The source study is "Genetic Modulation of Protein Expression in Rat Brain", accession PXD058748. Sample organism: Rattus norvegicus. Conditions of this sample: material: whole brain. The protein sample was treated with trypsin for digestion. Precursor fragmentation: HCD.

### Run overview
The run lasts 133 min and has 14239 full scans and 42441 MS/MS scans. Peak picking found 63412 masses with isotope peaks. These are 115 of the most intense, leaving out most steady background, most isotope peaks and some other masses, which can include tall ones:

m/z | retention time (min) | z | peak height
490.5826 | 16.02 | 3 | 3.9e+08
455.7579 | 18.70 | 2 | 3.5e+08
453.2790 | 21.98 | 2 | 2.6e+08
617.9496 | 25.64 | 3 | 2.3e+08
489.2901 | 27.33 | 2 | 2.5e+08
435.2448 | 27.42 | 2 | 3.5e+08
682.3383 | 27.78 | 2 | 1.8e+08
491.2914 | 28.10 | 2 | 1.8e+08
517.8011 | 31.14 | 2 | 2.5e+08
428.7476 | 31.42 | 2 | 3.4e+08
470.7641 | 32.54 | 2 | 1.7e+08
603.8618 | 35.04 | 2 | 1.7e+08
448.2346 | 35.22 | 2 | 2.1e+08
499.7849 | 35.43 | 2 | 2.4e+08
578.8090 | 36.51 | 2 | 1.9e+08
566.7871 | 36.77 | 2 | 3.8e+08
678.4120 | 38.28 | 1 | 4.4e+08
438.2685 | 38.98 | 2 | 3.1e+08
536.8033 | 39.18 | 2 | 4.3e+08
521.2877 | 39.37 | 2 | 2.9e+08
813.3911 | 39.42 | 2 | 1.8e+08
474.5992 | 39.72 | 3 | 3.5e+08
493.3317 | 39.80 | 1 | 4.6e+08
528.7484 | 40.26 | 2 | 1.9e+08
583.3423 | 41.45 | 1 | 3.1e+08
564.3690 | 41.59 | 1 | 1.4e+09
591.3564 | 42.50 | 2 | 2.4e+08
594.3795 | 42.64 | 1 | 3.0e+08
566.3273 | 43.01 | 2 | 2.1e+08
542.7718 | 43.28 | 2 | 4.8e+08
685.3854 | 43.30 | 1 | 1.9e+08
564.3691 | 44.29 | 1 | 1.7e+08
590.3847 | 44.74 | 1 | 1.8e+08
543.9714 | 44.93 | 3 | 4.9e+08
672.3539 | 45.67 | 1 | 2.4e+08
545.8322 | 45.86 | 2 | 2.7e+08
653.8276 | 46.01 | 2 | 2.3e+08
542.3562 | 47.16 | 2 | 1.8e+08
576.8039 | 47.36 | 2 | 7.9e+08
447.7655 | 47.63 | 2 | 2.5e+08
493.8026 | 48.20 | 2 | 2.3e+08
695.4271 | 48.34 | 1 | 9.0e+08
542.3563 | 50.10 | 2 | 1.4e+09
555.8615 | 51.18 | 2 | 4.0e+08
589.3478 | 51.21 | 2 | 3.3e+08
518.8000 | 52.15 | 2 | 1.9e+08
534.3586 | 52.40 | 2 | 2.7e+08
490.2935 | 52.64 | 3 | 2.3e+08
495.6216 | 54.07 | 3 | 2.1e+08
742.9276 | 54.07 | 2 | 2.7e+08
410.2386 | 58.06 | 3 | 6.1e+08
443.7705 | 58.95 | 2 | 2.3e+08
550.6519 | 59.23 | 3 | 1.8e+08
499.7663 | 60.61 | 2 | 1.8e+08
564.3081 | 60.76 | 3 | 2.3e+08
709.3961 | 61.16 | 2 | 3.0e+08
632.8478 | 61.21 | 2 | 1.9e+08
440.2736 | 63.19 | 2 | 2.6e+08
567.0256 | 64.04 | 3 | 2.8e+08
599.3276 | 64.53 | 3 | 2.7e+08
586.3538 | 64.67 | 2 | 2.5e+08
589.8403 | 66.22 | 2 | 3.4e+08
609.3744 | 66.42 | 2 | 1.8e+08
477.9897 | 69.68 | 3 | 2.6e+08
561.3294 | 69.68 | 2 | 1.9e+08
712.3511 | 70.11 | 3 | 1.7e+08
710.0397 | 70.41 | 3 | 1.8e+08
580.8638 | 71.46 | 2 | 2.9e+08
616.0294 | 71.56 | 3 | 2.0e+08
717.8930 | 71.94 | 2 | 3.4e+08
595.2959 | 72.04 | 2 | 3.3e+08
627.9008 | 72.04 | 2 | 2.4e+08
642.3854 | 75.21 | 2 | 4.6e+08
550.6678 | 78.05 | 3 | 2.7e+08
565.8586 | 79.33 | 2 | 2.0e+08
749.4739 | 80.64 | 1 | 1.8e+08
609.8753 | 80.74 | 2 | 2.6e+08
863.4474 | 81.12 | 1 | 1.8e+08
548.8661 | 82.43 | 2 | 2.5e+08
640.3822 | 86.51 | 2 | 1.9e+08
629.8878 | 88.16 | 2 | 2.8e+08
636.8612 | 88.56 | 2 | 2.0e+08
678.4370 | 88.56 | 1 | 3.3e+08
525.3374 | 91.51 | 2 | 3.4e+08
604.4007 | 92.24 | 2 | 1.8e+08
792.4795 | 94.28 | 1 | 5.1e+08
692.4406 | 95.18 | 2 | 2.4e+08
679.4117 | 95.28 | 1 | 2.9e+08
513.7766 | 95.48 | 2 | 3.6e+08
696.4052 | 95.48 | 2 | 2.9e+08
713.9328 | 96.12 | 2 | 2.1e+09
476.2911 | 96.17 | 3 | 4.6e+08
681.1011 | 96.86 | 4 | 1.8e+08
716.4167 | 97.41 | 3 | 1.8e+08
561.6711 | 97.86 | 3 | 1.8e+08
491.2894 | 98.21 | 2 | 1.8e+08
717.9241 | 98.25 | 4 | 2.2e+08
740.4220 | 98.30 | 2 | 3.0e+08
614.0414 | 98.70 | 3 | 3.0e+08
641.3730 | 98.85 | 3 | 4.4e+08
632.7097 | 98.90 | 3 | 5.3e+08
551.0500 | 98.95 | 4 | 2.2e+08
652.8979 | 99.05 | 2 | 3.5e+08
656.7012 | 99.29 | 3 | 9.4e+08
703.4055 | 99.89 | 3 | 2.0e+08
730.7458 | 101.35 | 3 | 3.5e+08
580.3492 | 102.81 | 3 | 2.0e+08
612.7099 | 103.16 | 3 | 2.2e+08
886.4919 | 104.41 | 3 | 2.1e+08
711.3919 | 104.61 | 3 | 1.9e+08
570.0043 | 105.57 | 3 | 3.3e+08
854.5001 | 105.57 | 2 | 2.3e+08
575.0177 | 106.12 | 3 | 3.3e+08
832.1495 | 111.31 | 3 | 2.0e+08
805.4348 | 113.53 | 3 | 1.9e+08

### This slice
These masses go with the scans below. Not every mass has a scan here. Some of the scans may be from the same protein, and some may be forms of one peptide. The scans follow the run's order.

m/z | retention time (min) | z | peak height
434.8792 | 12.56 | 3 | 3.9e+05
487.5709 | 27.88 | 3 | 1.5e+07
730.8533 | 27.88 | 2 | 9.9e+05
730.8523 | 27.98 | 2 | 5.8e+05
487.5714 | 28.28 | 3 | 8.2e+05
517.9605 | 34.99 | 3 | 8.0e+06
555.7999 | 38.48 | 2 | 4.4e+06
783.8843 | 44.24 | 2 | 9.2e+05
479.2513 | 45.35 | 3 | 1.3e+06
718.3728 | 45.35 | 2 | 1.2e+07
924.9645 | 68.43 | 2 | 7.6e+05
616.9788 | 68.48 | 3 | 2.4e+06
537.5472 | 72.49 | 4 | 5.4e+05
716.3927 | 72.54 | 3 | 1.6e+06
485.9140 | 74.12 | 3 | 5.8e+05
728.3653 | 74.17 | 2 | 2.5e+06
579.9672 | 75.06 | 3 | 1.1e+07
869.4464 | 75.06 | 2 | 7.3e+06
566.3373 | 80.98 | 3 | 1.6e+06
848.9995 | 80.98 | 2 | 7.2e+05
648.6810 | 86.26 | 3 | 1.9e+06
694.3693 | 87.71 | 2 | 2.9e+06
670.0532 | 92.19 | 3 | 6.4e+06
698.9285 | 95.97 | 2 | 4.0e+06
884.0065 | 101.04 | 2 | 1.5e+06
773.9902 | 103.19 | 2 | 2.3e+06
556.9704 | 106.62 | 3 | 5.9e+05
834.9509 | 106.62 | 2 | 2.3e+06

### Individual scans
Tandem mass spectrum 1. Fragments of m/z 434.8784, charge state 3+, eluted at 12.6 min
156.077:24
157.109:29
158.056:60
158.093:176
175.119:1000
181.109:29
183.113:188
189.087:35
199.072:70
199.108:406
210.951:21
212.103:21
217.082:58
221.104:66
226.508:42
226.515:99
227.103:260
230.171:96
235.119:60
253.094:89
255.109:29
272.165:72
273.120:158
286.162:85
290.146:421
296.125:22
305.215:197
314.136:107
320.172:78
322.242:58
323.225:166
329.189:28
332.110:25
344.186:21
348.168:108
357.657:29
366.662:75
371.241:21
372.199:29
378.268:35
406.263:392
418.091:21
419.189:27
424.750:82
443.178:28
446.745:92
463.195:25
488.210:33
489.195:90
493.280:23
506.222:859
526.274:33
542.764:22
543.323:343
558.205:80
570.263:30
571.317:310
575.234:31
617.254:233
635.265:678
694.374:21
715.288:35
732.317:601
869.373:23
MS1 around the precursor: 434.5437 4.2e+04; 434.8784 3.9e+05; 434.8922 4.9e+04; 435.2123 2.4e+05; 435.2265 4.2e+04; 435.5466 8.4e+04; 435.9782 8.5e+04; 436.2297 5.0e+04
Leading candidate: (+304.21)-EHPESEDR, 90%
Source protein: [Pyruvate dehydrogenase [acetyl-transferring]]-phosphatase 2, mitochondrial (Pdp2, O88484)
Peak identities:
157.11  y1-18
158.09  y1-17
175.12  y1
189.09  internal-ES-28
199.07  internal-ES-18
199.11  internal-PE-28
217.08  internal-ES
227.10  internal-PE
235.12  internal-HP
273.12  y2-17
286.16  b2^2
290.15  y2
296.13  internal-PES-18
305.22  intact tag
314.14  internal-PES
332.11  internal-SED
357.66  y6-18^2
366.66  y6^2
406.26  a1
419.19  y3
443.18  internal-PESE
488.21  y4-18
489.20  y4-17
506.22  y4
543.32  a2
558.21  internal-PESED
571.32  b2
617.25  y5-18
635.27  y5
715.29  y6-17
732.32  y6
869.37  y7

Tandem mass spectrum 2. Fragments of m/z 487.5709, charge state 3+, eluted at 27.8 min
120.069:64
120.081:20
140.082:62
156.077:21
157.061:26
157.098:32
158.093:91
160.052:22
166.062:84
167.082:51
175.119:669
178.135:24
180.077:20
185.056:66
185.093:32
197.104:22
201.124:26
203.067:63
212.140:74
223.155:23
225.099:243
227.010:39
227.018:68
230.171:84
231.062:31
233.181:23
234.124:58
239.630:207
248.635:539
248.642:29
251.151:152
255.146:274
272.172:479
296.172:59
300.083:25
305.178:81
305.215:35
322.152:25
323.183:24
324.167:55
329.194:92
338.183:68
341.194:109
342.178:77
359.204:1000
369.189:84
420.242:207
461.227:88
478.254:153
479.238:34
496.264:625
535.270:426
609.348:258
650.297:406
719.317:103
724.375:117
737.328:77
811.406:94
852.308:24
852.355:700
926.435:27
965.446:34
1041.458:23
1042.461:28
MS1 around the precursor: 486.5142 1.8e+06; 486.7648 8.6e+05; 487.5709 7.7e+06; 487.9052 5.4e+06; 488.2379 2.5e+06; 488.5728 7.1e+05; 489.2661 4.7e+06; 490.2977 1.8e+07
Leading candidate: (+304.21)-DDDSDLHSPR, 99%
Source protein: Sorbin and SH3 domain containing 1 (Sorbs1, A0ABK0LDC1)
Peak identities:
157.10  internal-SP-28
158.09  y1-17
167.08  internal-SP-18
175.12  y1
185.06  internal-DS-18
185.09  internal-SP
197.10  internal-HS-28
203.07  internal-DS
223.16  internal-LH-28
225.10  internal-HS
231.06  internal-DD
239.63  y4-18^2
248.64  y4^2
251.15  internal-LH
255.15  y2-17
272.17  y2
296.17  y5-18^2
305.18  y5^2
305.22  intact tag
322.15  internal-HSP
338.18  internal-LHS
341.19  y3-18
342.18  y3-17
359.20  y3
420.24  b1
478.25  y4-18
479.24  y4-17
496.26  y4
535.27  b2
609.35  y5
650.30  b3
719.32  b4-18
724.38  y6
737.33  b4
811.41  y7
852.36  b5
926.44  y8
965.45  b6
1041.46  y9
1042.46  y9 M+1

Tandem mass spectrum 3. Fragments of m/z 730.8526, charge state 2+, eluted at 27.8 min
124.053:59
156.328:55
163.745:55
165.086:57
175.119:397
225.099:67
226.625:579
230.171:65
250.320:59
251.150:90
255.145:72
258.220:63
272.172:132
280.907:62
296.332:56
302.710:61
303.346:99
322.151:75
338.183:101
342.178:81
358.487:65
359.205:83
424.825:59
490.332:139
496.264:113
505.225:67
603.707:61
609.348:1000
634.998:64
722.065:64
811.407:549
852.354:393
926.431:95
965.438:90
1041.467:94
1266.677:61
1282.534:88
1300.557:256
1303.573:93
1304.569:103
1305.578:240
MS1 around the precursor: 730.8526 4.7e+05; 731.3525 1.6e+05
Same neutral mass as scan 2, in a different charge state and at about the same time. Recurring here: that scan's y1, y2, y3, y4, y5, y7, y8 and y9.
Leading candidate: (+304.21)-DDDSDLHSPR, 99%
Source protein: Sorbin and SH3 domain containing 1 (Sorbs1, A0ABK0LDC1)
Peak identities:
175.12  y1
225.10  internal-HS
251.15  internal-LH
255.15  y2-17
272.17  y2
322.15  internal-HSP
338.18  internal-LHS
342.18  y3-17
359.21  y3
496.26  y4
609.35  y5
811.41  y7
852.35  b5
926.43  y8
965.44  b6
1041.47  y9

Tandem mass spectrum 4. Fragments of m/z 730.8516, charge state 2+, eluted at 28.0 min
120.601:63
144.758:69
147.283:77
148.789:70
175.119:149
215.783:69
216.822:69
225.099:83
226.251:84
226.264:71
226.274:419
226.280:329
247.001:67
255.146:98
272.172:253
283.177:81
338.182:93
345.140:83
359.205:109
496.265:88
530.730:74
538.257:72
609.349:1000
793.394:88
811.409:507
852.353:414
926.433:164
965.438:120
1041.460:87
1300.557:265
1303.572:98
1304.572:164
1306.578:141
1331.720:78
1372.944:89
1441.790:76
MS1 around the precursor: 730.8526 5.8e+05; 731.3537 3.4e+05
Same precursor as scan 3 and at about the same time. Shared peaks include that scan's y1, y2, y3, y4, y5, y7, y8 and y9.
Leading candidate: (+304.21)-DDDSDLHSPR, 99%
Source protein: Sorbin and SH3 domain containing 1 (Sorbs1, A0ABK0LDC1)
Peak identities:
175.12  y1
225.10  internal-HS
255.15  y2-17
272.17  y2
338.18  internal-LHS
359.21  y3
496.27  y4
609.35  y5
793.39  y7-18
811.41  y7
852.35  b5
926.43  y8
965.44  b6
1041.46  y9

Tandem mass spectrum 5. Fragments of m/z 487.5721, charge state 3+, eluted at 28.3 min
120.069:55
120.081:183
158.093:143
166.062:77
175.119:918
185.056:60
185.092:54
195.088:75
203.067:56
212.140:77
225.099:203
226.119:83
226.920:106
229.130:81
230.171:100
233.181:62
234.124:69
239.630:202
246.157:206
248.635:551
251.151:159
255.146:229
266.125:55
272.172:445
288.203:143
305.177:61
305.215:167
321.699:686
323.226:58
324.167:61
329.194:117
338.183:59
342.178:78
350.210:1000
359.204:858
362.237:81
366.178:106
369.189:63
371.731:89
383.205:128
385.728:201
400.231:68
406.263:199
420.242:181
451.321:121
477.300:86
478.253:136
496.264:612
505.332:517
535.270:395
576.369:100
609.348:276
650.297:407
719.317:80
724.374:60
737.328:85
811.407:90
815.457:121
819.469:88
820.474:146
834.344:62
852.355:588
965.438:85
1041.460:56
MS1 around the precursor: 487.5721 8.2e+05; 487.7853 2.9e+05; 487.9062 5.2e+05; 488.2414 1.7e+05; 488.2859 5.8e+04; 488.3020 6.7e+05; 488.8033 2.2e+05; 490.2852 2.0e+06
The same precursor as scan 2 and at about the same time. Recurring here: that scan's y3, y4, y4^2, y5, y5^2, y6, y7 and y9.
Leading candidate: (+304.21)-DDDSDLHSPR, 99%
Source protein: Sorbin and SH3 domain containing 1 (Sorbs1, A0ABK0LDC1)
Peak identities:
158.09  y1-17
175.12  y1
185.06  internal-DS-18
185.09  internal-SP
203.07  internal-DS
225.10  internal-HS
239.63  y4-18^2
248.64  y4^2
251.15  internal-LH
255.15  y2-17
272.17  y2
305.18  y5^2
305.22  intact tag
338.18  internal-LHS
342.18  y3-17
359.20  y3
366.18  internal-DLH
420.24  b1
478.25  y4-18
496.26  y4
535.27  b2
609.35  y5
650.30  b3
719.32  b4-18
724.37  y6
737.33  b4
811.41  y7
834.34  b5-18
852.36  b5
965.44  b6
1041.46  y9

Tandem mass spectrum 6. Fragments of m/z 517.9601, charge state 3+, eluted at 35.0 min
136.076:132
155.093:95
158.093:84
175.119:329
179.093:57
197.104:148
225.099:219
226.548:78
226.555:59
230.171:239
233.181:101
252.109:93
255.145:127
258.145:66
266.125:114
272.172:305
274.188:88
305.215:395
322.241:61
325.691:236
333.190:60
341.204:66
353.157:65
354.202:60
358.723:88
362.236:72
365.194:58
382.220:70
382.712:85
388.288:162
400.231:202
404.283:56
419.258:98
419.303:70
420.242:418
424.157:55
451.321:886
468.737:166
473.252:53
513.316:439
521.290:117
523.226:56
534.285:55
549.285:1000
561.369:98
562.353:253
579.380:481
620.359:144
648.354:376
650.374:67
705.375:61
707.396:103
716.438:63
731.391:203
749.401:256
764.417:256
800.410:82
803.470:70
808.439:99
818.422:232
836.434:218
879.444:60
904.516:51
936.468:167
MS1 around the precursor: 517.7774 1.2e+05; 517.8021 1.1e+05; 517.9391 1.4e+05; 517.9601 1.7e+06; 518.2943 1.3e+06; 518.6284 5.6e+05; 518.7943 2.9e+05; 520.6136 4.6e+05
Leading candidate: (+304.21)-DEVTSHQK(+304.21), 99%
Source protein: CAP-Gly domain-containing linker protein 1 (Clip1, Q9JK25)
Peak identities:
197.10  internal-SH-28
225.10  internal-SH
266.13  internal-HQ
305.22  intact tag
353.16  internal-SHQ
358.72  y3^2
420.24  b1
451.32  y1
521.29  a2
549.29  b2
561.37  y2-18
562.35  y2-17
579.38  y2
620.36  a3
648.35  b3
716.44  y3
731.39  b4-18
749.40  b4
803.47  y4
808.44  a5
818.42  b5-18
836.43  b5
904.52  y5

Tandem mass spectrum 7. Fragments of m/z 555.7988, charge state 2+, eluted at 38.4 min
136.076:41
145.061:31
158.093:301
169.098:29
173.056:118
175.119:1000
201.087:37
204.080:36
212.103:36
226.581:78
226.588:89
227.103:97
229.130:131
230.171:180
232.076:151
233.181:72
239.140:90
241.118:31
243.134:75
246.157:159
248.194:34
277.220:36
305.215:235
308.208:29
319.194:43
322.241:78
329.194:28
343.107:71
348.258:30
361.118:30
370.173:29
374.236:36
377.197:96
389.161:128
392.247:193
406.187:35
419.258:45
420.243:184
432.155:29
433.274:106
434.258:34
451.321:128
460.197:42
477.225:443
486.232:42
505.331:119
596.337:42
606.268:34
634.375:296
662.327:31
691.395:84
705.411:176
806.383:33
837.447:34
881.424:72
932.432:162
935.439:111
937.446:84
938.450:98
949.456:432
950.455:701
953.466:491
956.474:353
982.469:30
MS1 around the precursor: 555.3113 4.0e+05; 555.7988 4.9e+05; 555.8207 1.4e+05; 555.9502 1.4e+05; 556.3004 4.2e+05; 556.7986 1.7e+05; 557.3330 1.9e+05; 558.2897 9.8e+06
Leading candidate: (+304.21)-SLEAC(+57.02)AR, 99%
Source protein: Coiled-coil domain containing 177 (Ccdc177, D4A8V2)
Peak identities:
158.09  y1-17
175.12  y1
229.13  y2-17
246.16  y2
305.22  intact tag
343.11  internal-EAC(+57.02)-18
361.12  internal-EAC(+57.02)
389.16  y3-17
392.25  b1
406.19  y3
432.16  internal-EAC(+57.02)A
460.20  y4-17
477.23  y4
505.33  b2
606.27  y5
634.38  b3
705.41  b4

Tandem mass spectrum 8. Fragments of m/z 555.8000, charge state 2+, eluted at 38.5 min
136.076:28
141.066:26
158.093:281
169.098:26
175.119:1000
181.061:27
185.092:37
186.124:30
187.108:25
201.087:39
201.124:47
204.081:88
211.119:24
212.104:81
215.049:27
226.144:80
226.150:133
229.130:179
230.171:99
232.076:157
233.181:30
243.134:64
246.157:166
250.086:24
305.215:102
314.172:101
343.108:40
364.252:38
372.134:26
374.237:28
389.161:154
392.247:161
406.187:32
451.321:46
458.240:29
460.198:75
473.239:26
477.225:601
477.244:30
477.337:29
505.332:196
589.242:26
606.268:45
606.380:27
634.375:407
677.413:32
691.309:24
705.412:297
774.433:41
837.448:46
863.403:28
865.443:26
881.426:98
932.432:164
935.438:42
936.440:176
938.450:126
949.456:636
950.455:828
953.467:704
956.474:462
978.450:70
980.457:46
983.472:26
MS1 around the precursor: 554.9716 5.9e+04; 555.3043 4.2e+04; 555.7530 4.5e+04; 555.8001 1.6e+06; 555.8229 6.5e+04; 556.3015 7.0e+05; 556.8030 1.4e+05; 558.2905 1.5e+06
The same precursor as scan 7 and at about the same time. Recurring here: scan 7's b2, b3, b4, y1, y2, y3, y4 and y5.
Leading candidate: (+304.21)-SLEAC(+57.02)AR, 99%
Source protein: Coiled-coil domain containing 177 (Ccdc177, D4A8V2)
Peak identities:
158.09  y1-17
175.12  y1
201.09  internal-EA
204.08  internal-AC(+57.02)-28
229.13  y2-17
232.08  internal-AC(+57.02)
243.13  internal-LE
246.16  y2
305.22  intact tag
314.17  internal-LEA
364.25  a1
389.16  y3-17
392.25  b1
406.19  y3
460.20  y4-17
477.23  y4
477.34  a2
505.33  b2
589.24  y5-17
606.27  y5
606.38  a3
634.38  b3
677.41  a4
705.41  b4
837.45  a5
865.44  b5

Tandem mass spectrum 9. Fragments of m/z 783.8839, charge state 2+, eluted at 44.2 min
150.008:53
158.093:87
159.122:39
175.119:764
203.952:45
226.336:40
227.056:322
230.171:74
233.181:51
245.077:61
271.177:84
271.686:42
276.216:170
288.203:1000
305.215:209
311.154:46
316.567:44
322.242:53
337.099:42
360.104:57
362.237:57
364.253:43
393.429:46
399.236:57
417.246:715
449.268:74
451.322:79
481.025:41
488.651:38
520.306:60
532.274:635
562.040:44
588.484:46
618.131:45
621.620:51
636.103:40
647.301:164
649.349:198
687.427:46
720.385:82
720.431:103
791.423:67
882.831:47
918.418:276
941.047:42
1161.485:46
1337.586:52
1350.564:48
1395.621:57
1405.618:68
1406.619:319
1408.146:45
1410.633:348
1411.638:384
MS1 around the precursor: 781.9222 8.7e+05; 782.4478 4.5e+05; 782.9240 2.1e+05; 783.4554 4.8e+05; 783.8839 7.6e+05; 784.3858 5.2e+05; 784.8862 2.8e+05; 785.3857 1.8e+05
Leading candidate: (+304.21)-GSAEAAEDDEIR, 99%
Source protein: Protocadherin-16 (Dchs1, D4ACX8)
Peak identities:
158.09  y1-17
175.12  y1
245.08  internal-ED
271.18  y2-17
288.20  y2
305.22  intact tag
360.10  internal-EDD
362.24  b1
399.24  y3-18
417.25  y3
449.27  b2
520.31  b3
532.27  y4
647.30  y5
649.35  b4
720.39  b5
791.42  b6
918.42  y8

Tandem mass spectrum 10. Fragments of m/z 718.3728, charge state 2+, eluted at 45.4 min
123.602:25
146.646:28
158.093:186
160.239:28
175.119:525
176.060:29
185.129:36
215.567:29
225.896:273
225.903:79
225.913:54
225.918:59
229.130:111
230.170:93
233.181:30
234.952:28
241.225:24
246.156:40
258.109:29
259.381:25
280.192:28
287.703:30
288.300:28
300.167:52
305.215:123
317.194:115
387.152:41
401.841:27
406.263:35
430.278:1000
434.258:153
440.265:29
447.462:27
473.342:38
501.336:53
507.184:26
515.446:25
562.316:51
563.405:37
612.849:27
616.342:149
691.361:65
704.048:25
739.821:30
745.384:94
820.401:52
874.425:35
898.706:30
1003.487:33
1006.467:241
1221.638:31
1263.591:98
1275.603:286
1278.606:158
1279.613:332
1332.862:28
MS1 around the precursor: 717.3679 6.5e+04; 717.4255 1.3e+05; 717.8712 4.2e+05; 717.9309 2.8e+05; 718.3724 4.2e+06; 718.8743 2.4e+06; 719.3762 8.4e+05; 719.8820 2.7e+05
Leading candidate: (+304.21)-EQEEADIAAR, 99%
Source protein: Sorbin and SH3 domain containing 1 (Sorbs1, A0ABK0LDC1)
Peak identities:
158.09  y1-17
175.12  y1
185.13  internal-IA
229.13  y2-17
246.16  y2
258.11  internal-QE
300.17  y3-17
305.22  intact tag
317.19  y3
387.15  internal-QEE
406.26  a1
430.28  y4
434.26  b1
562.32  b2
616.34  y6
691.36  b3
745.38  y7
820.40  b4
874.43  y8
1006.47  b6

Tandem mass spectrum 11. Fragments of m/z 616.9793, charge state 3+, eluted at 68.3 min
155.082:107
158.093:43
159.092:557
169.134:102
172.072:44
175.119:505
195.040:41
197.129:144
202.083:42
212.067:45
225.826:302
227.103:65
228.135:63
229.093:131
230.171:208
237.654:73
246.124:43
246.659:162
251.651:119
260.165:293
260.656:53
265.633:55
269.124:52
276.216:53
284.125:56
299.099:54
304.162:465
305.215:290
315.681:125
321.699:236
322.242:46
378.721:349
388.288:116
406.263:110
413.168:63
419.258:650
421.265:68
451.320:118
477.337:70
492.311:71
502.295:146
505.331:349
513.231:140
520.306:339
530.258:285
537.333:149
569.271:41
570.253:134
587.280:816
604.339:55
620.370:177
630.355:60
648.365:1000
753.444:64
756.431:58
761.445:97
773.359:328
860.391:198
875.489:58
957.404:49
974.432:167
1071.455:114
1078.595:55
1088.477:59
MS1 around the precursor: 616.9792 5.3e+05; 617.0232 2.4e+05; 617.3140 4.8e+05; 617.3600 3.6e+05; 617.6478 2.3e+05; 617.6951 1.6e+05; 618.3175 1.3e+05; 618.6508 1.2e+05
Leading candidate: (+304.21)-NTQINNSWGPEER, 99%
Source protein: Galectin-5 (Lgals5, P47967) (or a close relative)
Peak identities:
155.08  internal-GP
158.09  y1-17
159.09  imm(W)
175.12  y1
202.08  internal-NS
227.10  internal-PE
228.14  internal-IN
229.09  internal-NN
265.63  y4^2
284.13  internal-GPE
304.16  y2
305.22  intact tag
413.17  internal-GPEE
419.26  b1
492.31  a2
502.30  b2-18
513.23  y4-17
520.31  b2
530.26  y4
569.27  y5-18
570.25  y5-17
587.28  y5
620.37  a3
630.36  b3-18
648.37  b3
761.45  b4
773.36  y6
860.39  y7
875.49  b5
957.40  y8-17
974.43  y8
1071.46  y9-17
1088.48  y9

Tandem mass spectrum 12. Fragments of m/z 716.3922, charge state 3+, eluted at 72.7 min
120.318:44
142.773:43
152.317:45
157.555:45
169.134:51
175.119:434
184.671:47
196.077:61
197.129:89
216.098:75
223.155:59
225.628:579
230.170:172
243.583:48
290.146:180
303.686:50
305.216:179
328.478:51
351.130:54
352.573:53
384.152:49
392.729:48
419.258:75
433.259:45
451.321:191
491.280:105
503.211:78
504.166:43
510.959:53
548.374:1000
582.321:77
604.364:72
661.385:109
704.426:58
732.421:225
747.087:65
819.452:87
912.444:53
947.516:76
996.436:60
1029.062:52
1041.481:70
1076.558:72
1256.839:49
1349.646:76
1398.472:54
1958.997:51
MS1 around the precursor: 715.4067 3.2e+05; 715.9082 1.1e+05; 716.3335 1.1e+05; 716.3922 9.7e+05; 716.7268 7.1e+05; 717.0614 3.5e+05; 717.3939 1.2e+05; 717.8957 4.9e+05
Leading candidate: (+304.21)-GELGASQEGSEHIPK(+304.21), 99%
Source protein: Sorbin and SH3 domain containing 1 (Sorbs1, A0ABK0LDC1)
Peak identities:
216.10  internal-GAS
305.22  intact tag
451.32  y1
491.28  b2
548.37  y2
604.36  b3
661.39  b4
704.43  a5
732.42  b5
819.45  b6
947.52  b7
1076.56  b8
1349.65  b11

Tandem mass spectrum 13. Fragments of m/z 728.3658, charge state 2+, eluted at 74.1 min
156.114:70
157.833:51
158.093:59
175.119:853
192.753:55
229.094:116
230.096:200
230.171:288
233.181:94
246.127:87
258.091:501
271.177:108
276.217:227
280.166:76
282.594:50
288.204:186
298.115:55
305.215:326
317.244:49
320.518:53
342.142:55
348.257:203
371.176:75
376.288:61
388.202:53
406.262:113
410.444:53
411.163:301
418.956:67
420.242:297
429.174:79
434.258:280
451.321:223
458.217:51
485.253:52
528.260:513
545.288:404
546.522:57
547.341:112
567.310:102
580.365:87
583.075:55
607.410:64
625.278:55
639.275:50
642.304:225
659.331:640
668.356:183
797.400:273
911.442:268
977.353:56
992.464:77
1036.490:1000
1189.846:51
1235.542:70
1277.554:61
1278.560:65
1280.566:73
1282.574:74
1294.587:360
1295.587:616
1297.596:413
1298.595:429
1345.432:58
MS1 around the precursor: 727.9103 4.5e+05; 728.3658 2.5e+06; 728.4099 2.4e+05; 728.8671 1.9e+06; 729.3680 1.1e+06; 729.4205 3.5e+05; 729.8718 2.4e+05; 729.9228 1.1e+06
Leading candidate: (+304.21)-DFTENPC(+57.02)LR, 99%
Source protein: GDNF family receptor alpha-2 (Gfra2, O35977)
Peak identities:
158.09  y1-17
175.12  y1
230.10  internal-PC(+57.02)-28
258.09  internal-PC(+57.02)
271.18  y2-17
288.20  y2
305.22  intact tag
371.18  internal-PC(+57.02)L
420.24  b1
528.26  y4-17
545.29  y4
567.31  b2
642.30  y5-17
659.33  y5
668.36  b3
797.40  b4
911.44  b5
1036.49  y8

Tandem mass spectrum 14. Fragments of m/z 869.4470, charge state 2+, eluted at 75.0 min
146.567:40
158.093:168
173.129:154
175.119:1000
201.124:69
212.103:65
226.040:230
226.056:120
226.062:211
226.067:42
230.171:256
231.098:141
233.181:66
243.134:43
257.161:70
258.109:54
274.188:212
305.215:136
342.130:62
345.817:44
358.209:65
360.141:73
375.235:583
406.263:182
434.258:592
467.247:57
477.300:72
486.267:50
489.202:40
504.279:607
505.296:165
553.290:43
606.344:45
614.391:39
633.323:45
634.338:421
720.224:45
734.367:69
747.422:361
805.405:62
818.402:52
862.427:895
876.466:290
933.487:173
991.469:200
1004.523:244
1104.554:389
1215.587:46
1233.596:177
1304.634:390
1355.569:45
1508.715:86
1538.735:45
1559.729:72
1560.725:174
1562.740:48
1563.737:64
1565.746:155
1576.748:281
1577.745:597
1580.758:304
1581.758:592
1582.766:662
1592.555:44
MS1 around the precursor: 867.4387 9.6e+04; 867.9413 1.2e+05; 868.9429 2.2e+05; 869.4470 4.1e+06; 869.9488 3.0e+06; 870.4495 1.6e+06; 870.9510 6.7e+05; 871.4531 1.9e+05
Leading candidate: (+304.21)-EAELEGATEETVR, 99%
Source protein: Methylthioribose-1-phosphate isomerase (Mri1, Q5HZE4)
Peak identities:
158.09  y1-17
173.13  internal-TV-28
175.12  y1
201.12  internal-TV
231.10  internal-TE
243.13  internal-EL
257.16  y2-17
258.11  internal-EGA
274.19  y2
305.22  intact tag
342.13  internal-TEE-18
358.21  y3-17
360.14  internal-TEE
375.24  y3
406.26  a1
434.26  b1
477.30  a2
486.27  y4-18
504.28  y4
505.30  b2
606.34  a3
633.32  y5
634.34  b3
734.37  y6
747.42  b4
805.41  y7
862.43  y8
876.47  b5
933.49  b6
991.47  y9
1004.52  b7
1104.55  y10
1215.59  y11-18
1233.60  y11
1304.63  y12

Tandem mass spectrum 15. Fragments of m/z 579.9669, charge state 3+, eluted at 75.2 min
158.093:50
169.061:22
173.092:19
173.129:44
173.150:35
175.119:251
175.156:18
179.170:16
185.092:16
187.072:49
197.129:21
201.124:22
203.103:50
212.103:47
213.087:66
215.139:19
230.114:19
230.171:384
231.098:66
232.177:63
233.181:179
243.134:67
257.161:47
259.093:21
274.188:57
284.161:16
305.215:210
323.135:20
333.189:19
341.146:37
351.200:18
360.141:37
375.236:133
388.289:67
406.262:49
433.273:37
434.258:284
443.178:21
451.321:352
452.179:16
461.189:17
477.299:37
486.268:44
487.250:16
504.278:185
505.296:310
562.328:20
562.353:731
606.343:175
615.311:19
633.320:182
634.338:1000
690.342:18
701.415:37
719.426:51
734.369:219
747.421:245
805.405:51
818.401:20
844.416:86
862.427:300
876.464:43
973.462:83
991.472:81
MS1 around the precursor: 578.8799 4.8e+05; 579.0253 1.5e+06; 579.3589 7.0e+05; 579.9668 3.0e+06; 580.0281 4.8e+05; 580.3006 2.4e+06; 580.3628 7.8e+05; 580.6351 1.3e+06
The same neutral mass as scan 14, in a different charge state and at about the same time. Shared peaks include scan 14's y2, y3, y4, y5, y6, y7, y8 and y9.
Leading candidate: (+304.21)-EAELEGATEETVR, 99%
Source protein: Methylthioribose-1-phosphate isomerase (Mri1, Q5HZE4)
Peak identities:
158.09  y1-17
169.06  internal-EG-18
173.09  internal-AT
173.13  internal-TV-28
175.12  y1
187.07  internal-EG
201.12  internal-TV
203.10  internal-TE-28
212.10  internal-GAT-18
213.09  internal-TE-18
215.14  internal-EL-28
230.11  internal-GAT
231.10  internal-TE
243.13  internal-EL
257.16  y2-17
259.09  internal-EE
274.19  y2
305.22  intact tag
360.14  internal-TEE
375.24  y3
406.26  a1
434.26  b1
461.19  internal-TEET
477.30  a2
486.27  y4-18
487.25  y4-17
504.28  y4
505.30  b2
606.34  a3
615.31  y5-18
633.32  y5
634.34  b3
719.43  a4
734.37  y6
747.42  b4
805.41  y7
844.42  y8-18
862.43  y8
876.46  b5
973.46  y9-18
991.47  y9

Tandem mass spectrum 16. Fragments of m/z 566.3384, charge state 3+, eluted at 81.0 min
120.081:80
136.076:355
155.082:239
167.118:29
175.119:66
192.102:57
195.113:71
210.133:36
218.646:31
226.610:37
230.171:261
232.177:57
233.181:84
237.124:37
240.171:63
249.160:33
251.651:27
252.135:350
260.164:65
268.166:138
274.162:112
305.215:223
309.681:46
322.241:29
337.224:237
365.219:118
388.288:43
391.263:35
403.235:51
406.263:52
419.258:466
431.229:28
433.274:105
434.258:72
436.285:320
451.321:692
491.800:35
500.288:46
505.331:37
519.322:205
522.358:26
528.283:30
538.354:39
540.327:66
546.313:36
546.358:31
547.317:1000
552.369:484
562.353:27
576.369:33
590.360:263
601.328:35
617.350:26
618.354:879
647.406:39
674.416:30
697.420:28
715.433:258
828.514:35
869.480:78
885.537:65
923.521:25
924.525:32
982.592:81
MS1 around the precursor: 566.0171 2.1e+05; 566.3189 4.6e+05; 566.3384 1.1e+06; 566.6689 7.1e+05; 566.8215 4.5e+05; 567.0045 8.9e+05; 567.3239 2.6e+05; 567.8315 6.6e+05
Leading candidate: (+304.21)-NQAPPGLYTK(+304.21), 99%
Source protein: Argininosuccinate synthase (Ass1, P09034)
Peak identities:
136.08  imm(Y)
155.08  internal-PG
167.12  internal-PP-28
195.11  internal-PP
252.14  internal-PPG
268.17  internal-PGL
305.22  intact tag
365.22  internal-PPGL
391.26  a1
419.26  b1
431.23  internal-PGLY
451.32  y1
491.80  y6^2
519.32  a2
528.28  internal-PPGLY
540.33  y7^2
547.32  b2
552.37  y2
590.36  a3
601.33  b3-17
618.35  b3
697.42  y3-18
715.43  y3
828.51  y4
869.48  b6
885.54  y5
982.59  y6

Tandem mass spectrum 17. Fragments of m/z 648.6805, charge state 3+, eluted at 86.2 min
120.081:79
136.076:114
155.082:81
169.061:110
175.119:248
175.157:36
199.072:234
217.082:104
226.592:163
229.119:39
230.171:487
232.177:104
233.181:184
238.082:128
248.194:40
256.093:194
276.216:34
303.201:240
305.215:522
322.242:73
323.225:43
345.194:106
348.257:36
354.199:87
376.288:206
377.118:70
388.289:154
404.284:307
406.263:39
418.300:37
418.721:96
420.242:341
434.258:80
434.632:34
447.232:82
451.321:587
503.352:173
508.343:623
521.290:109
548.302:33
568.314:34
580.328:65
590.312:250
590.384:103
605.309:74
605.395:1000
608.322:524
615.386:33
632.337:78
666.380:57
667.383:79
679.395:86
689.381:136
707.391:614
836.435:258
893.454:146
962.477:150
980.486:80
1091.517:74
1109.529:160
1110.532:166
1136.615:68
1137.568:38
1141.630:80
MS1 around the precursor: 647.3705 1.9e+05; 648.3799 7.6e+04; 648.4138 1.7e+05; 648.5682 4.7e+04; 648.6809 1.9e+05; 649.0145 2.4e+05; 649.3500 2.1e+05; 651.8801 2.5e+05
Leading candidate: (+304.21)-DTSVEGSEMVPGK(+304.21), 99%
Source protein: Regulator of chromosome condensation 1 (Rcc1, A0A8I6AEW5)
Peak identities:
155.08  internal-PG
199.07  internal-SE-18
217.08  internal-SE
229.12  internal-VE
303.20  y3^2
305.22  intact tag
420.24  b1
451.32  y1
508.34  y2
521.29  b2
580.33  a3
590.31  b3-18
605.40  y3
608.32  b3
679.40  a4
689.38  b4-18
707.39  b4
836.44  b5
893.45  b6
962.48  b7-18
980.49  b7
1091.52  b8-18
1109.53  b8
1110.53  b8 M+1

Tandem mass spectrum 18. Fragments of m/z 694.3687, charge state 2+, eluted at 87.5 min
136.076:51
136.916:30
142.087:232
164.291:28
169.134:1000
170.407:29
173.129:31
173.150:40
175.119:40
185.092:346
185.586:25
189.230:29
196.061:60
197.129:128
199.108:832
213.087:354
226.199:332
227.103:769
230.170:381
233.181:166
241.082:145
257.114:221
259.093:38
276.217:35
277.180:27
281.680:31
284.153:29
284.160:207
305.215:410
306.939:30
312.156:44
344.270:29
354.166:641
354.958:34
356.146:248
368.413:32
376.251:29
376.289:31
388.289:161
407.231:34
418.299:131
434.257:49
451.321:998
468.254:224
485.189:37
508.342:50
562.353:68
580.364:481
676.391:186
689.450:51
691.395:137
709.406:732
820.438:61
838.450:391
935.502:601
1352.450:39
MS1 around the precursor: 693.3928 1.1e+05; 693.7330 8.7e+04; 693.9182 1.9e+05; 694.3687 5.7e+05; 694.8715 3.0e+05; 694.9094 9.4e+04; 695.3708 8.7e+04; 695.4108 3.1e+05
Leading candidate: (+42.01)-VDPVPEEEK(+304.21), 99%
Source protein: Coiled-coil domain containing 177 (Ccdc177, D4A8V2)
Peak identities:
142.09  b1
169.13  internal-PV-28
185.09  internal-DP-28
197.13  internal-PV
199.11  internal-PE-28
213.09  internal-DP
227.10  internal-PE
241.08  internal-EE-18
257.11  b2
259.09  internal-EE
305.22  intact tag
312.16  internal-DPV
354.17  b3
356.15  internal-PEE
451.32  y1
468.25  y5^2
485.19  internal-PEEE
562.35  y2-18
580.36  y2
691.40  y3-18
709.41  y3
820.44  y4-18
838.45  y4
935.50  y5

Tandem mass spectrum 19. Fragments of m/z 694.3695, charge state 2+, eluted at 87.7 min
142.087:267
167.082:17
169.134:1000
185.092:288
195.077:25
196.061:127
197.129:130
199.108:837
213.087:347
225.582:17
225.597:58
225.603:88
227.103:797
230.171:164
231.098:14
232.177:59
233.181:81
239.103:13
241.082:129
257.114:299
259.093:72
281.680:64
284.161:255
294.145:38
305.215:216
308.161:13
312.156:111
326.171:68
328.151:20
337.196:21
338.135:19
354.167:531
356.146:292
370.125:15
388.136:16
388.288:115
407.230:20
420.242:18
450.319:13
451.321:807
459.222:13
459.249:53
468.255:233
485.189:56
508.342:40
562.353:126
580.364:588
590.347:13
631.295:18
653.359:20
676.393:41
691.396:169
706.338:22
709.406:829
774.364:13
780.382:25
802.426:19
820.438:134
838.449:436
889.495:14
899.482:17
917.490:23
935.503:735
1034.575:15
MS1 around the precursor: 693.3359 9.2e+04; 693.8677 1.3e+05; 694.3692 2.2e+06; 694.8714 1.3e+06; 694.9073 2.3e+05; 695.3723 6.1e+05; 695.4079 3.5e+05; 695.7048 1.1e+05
The same precursor as scan 18 and at about the same time. Recurring here: that scan's b2, b3, y1, y2, y3, y4, y5 and y5^2.
Leading candidate: (+42.01)-VDPVPEEEK(+304.21), 99%
Source protein: Coiled-coil domain containing 177 (Ccdc177, D4A8V2)
Peak identities:
142.09  b1
169.13  internal-PV-28
185.09  internal-DP-28
197.13  internal-PV
199.11  internal-PE-28
213.09  internal-DP
227.10  internal-PE
231.10  internal-EE-28
239.10  b2-18
241.08  internal-EE-18
257.11  b2
259.09  internal-EE
305.22  intact tag
312.16  internal-DPV
326.17  a3
338.14  internal-PEE-18
354.17  b3
356.15  internal-PEE
370.13  internal-EEE-18
388.14  internal-EEE
451.32  y1
459.25  y5-18^2
468.26  y5^2
485.19  internal-PEEE
562.35  y2-18
580.36  y2
691.40  y3-18
709.41  y3
820.44  y4-18
838.45  y4
917.49  y5-18
935.50  y5
1034.58  y6

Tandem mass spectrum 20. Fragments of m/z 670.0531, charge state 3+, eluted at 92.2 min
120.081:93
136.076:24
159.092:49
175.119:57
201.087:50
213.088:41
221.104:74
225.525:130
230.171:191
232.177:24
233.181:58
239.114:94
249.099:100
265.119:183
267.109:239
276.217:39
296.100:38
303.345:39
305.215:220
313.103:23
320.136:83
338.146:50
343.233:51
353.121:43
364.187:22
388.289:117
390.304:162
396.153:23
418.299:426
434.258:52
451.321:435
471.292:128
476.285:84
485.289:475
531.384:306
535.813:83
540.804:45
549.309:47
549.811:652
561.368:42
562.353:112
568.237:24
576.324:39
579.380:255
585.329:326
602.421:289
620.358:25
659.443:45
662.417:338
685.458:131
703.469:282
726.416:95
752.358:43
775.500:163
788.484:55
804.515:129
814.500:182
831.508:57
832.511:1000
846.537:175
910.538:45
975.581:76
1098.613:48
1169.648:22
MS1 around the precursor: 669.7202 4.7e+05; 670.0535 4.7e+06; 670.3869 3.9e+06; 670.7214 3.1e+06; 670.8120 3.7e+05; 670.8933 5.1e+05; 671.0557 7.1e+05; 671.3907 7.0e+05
Leading candidate: (+304.21)-ILATEHEALM(+15.99)QK(+304.21), 99%
Source protein: Ras-specific guanine nucleotide-releasing factor 1 (Rasgrf1, P28818)
Peak identities:
201.09  internal-EA
239.11  internal-EH-28
249.10  internal-EH-18
267.11  internal-EH
305.22  intact tag
320.14  internal-HEA-18
338.15  internal-HEA
390.30  a1
396.15  internal-EHE
418.30  b1
451.32  y1
476.29  b6-18^2
485.29  b6^2
531.38  b2
540.80  b7-18^2
549.81  b7^2
561.37  y2-18
562.35  y2-17
576.32  b8-18^2
579.38  y2
585.33  b8^2
602.42  b3
662.42  y3-64
685.46  b4-18
703.47  b4
726.42  y3
775.50  y4-64
804.52  a5
814.50  b5-18
832.51  b5
846.54  y5-64
910.54  y5
975.58  y6-64
1098.61  b7
1169.65  b8

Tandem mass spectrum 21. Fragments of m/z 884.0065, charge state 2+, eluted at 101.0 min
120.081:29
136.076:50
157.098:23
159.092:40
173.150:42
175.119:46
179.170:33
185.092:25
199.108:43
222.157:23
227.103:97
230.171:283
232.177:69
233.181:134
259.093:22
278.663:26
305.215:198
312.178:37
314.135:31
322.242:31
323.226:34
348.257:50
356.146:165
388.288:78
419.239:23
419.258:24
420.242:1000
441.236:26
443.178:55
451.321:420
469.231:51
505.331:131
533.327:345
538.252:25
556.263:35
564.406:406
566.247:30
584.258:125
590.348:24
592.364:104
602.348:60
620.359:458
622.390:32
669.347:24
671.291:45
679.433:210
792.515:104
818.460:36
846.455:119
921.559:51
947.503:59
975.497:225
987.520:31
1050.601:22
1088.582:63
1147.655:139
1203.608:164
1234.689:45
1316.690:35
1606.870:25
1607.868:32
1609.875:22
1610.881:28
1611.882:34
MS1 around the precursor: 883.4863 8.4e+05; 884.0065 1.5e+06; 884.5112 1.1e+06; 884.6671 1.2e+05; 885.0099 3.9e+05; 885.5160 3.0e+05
Leading candidate: (+304.21)-DISPEEIDLK(+304.21), 99%
Source protein: Sorbin and SH3 domain containing 1 (Sorbs1, A0ABK0LDC1)
Peak identities:
157.10  internal-SP-28
185.09  internal-SP
199.11  internal-PE-28
227.10  internal-PE
259.09  internal-EE
305.22  intact tag
314.14  internal-SPE
356.15  internal-PEE
420.24  b1
443.18  internal-SPEE
451.32  y1
469.23  internal-PEEI
505.33  a2
533.33  b2
564.41  y2
584.26  internal-PEEID
592.36  a3
602.35  b3-18
620.36  b3
679.43  y3
792.52  y4
818.46  a5
846.46  b5
921.56  y5
947.50  a6
975.50  b6
1050.60  y6
1088.58  b7
1147.66  y7
1203.61  b8
1234.69  y8
1316.69  b9

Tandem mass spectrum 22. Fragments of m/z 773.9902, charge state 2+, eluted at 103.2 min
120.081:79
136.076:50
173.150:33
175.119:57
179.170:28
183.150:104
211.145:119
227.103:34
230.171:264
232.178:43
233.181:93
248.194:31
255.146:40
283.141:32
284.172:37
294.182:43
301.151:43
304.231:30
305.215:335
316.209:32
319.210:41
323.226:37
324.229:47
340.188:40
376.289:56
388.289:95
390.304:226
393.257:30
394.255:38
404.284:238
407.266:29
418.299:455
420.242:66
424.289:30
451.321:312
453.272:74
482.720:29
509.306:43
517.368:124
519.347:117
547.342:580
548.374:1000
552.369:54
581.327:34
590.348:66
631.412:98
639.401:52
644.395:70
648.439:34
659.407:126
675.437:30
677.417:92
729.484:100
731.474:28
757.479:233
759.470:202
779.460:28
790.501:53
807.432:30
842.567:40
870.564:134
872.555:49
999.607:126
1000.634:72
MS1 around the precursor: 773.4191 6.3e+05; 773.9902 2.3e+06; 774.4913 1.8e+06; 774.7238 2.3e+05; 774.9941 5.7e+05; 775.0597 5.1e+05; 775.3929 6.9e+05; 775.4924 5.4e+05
Leading candidate: (+304.21)-LEPLLEPK(+304.21), 99%
Source protein: Membrane-associated phosphatidylinositol transfer protein 3 (Pitpnm3, M0RDK4)
Peak identities:
183.15  internal-PL-28
211.15  internal-PL
227.10  internal-EP
305.22  intact tag
324.23  internal-PLL
340.19  internal-EPL
390.30  a1
418.30  b1
451.32  y1
453.27  internal-EPLL
519.35  a2
547.34  b2
548.37  y2
644.40  b3
659.41  y3-18
677.42  y3
729.48  a4
757.48  b4
790.50  y4
842.57  a5
870.56  b5
999.61  b6
1000.63  y6

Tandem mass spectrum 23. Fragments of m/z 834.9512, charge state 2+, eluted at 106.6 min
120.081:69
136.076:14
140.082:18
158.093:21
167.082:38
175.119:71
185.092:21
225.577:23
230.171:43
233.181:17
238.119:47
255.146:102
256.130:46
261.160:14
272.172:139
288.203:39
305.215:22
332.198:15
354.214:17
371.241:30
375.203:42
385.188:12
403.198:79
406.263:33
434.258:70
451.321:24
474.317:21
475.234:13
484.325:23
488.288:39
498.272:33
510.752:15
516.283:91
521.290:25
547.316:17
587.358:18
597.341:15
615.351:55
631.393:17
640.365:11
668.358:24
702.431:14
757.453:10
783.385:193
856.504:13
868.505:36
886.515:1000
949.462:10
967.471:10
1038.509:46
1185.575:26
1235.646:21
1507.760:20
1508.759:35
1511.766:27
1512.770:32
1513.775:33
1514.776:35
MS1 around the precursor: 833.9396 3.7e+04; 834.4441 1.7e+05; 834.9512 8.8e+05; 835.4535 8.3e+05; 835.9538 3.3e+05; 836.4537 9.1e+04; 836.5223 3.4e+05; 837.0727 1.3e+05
Leading candidate: (+304.21)-ESFDPSAFLVPR, 99%
Source protein: ubiquitinyl hydrolase 1 (Usp32, A0ABK0LXJ2)
Peak identities:
120.08  imm(F)
158.09  y1-17
167.08  internal-PS-18
175.12  y1
185.09  internal-PS
238.12  internal-PSA-18
255.15  y2-17
256.13  internal-PSA
261.16  internal-FL
272.17  y2
305.22  intact tag
332.20  internal-AFL
354.21  y3-17
371.24  y3
403.20  internal-PSAF
406.26  a1
434.26  b1
484.33  y4
516.28  internal-PSAFL
521.29  b2
615.35  internal-PSAFLV
631.39  y5
640.37  a3
668.36  b3
702.43  y6
783.39  b4
868.51  y8-18
886.52  y8
949.46  b6-18
967.47  b6
1038.51  b7
1185.58  b8
1235.65  y11

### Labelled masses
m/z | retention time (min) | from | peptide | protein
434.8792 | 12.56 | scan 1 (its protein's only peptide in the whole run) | (+304.21)-EHPESEDR | Pdp2 (rests on one peptide)
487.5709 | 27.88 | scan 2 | (+304.21)-DDDSDLHSPR | Sorbs1
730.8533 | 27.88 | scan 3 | (+304.21)-DDDSDLHSPR | Sorbs1
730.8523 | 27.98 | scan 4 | (+304.21)-DDDSDLHSPR | Sorbs1
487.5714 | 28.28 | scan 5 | (+304.21)-DDDSDLHSPR | Sorbs1
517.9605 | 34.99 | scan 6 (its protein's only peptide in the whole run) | (+304.21)-DEVTSHQK(+304.21) | Clip1 (rests on one peptide)
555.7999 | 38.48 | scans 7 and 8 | (+304.21)-SLEAC(+57.02)AR | Ccdc177
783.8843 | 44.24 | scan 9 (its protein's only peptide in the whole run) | (+304.21)-GSAEAAEDDEIR | Dchs1 (rests on one peptide)
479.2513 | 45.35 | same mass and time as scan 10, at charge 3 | (+304.21)-EQEEADIAAR | Sorbs1
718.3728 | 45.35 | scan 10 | (+304.21)-EQEEADIAAR | Sorbs1
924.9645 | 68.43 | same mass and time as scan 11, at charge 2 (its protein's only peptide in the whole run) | (+304.21)-NTQINNSWGPEER | Lgals5 (or a close relative) (rests on one peptide)
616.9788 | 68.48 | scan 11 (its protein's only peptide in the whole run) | (+304.21)-NTQINNSWGPEER | Lgals5 (or a close relative) (rests on one peptide)
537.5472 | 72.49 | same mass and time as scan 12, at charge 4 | (+304.21)-GELGASQEGSEHIPK(+304.21) | Sorbs1
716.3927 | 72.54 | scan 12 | (+304.21)-GELGASQEGSEHIPK(+304.21) | Sorbs1
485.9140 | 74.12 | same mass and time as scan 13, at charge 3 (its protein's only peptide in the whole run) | (+304.21)-DFTENPC(+57.02)LR | Gfra2 (rests on one peptide)
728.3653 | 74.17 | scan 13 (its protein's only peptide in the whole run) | (+304.21)-DFTENPC(+57.02)LR | Gfra2 (rests on one peptide)
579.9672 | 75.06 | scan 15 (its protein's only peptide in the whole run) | (+304.21)-EAELEGATEETVR | Mri1 (rests on one peptide)
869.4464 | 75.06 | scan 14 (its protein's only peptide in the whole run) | (+304.21)-EAELEGATEETVR | Mri1 (rests on one peptide)
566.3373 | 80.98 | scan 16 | (+304.21)-NQAPPGLYTK(+304.21) | Ass1
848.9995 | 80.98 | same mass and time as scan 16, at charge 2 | (+304.21)-NQAPPGLYTK(+304.21) | Ass1
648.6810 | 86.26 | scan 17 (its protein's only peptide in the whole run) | (+304.21)-DTSVEGSEMVPGK(+304.21) | Rcc1 (rests on one peptide)
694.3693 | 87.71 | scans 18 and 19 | (+42.01)-VDPVPEEEK(+304.21) | Ccdc177
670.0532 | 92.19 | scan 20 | (+304.21)-ILATEHEALM(+15.99)QK(+304.21) | Rasgrf1
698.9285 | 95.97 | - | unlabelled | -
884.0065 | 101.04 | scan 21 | (+304.21)-DISPEEIDLK(+304.21) | Sorbs1
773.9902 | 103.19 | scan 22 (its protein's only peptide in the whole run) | (+304.21)-LEPLLEPK(+304.21) | Pitpnm3 (rests on one peptide)
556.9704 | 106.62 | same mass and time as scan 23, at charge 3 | (+304.21)-ESFDPSAFLVPR | Usp32
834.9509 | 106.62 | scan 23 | (+304.21)-ESFDPSAFLVPR | Usp32

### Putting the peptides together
- Scans 2, 3, 4, 5, 10, 12 and 21: 4 peptides of Sorbin and SH3 domain containing 1 (Sorbs1, A0ABK0LDC1). These scans cover residues 283-292, 383-392, 723-737 and 1068-1077 of its 1623 residues.
- Scans 7, 8, 18 and 19: 2 peptides of Coiled-coil domain containing 177 (Ccdc177, D4A8V2). These scans cover residues 2-10 and 93-99 of its 702 residues.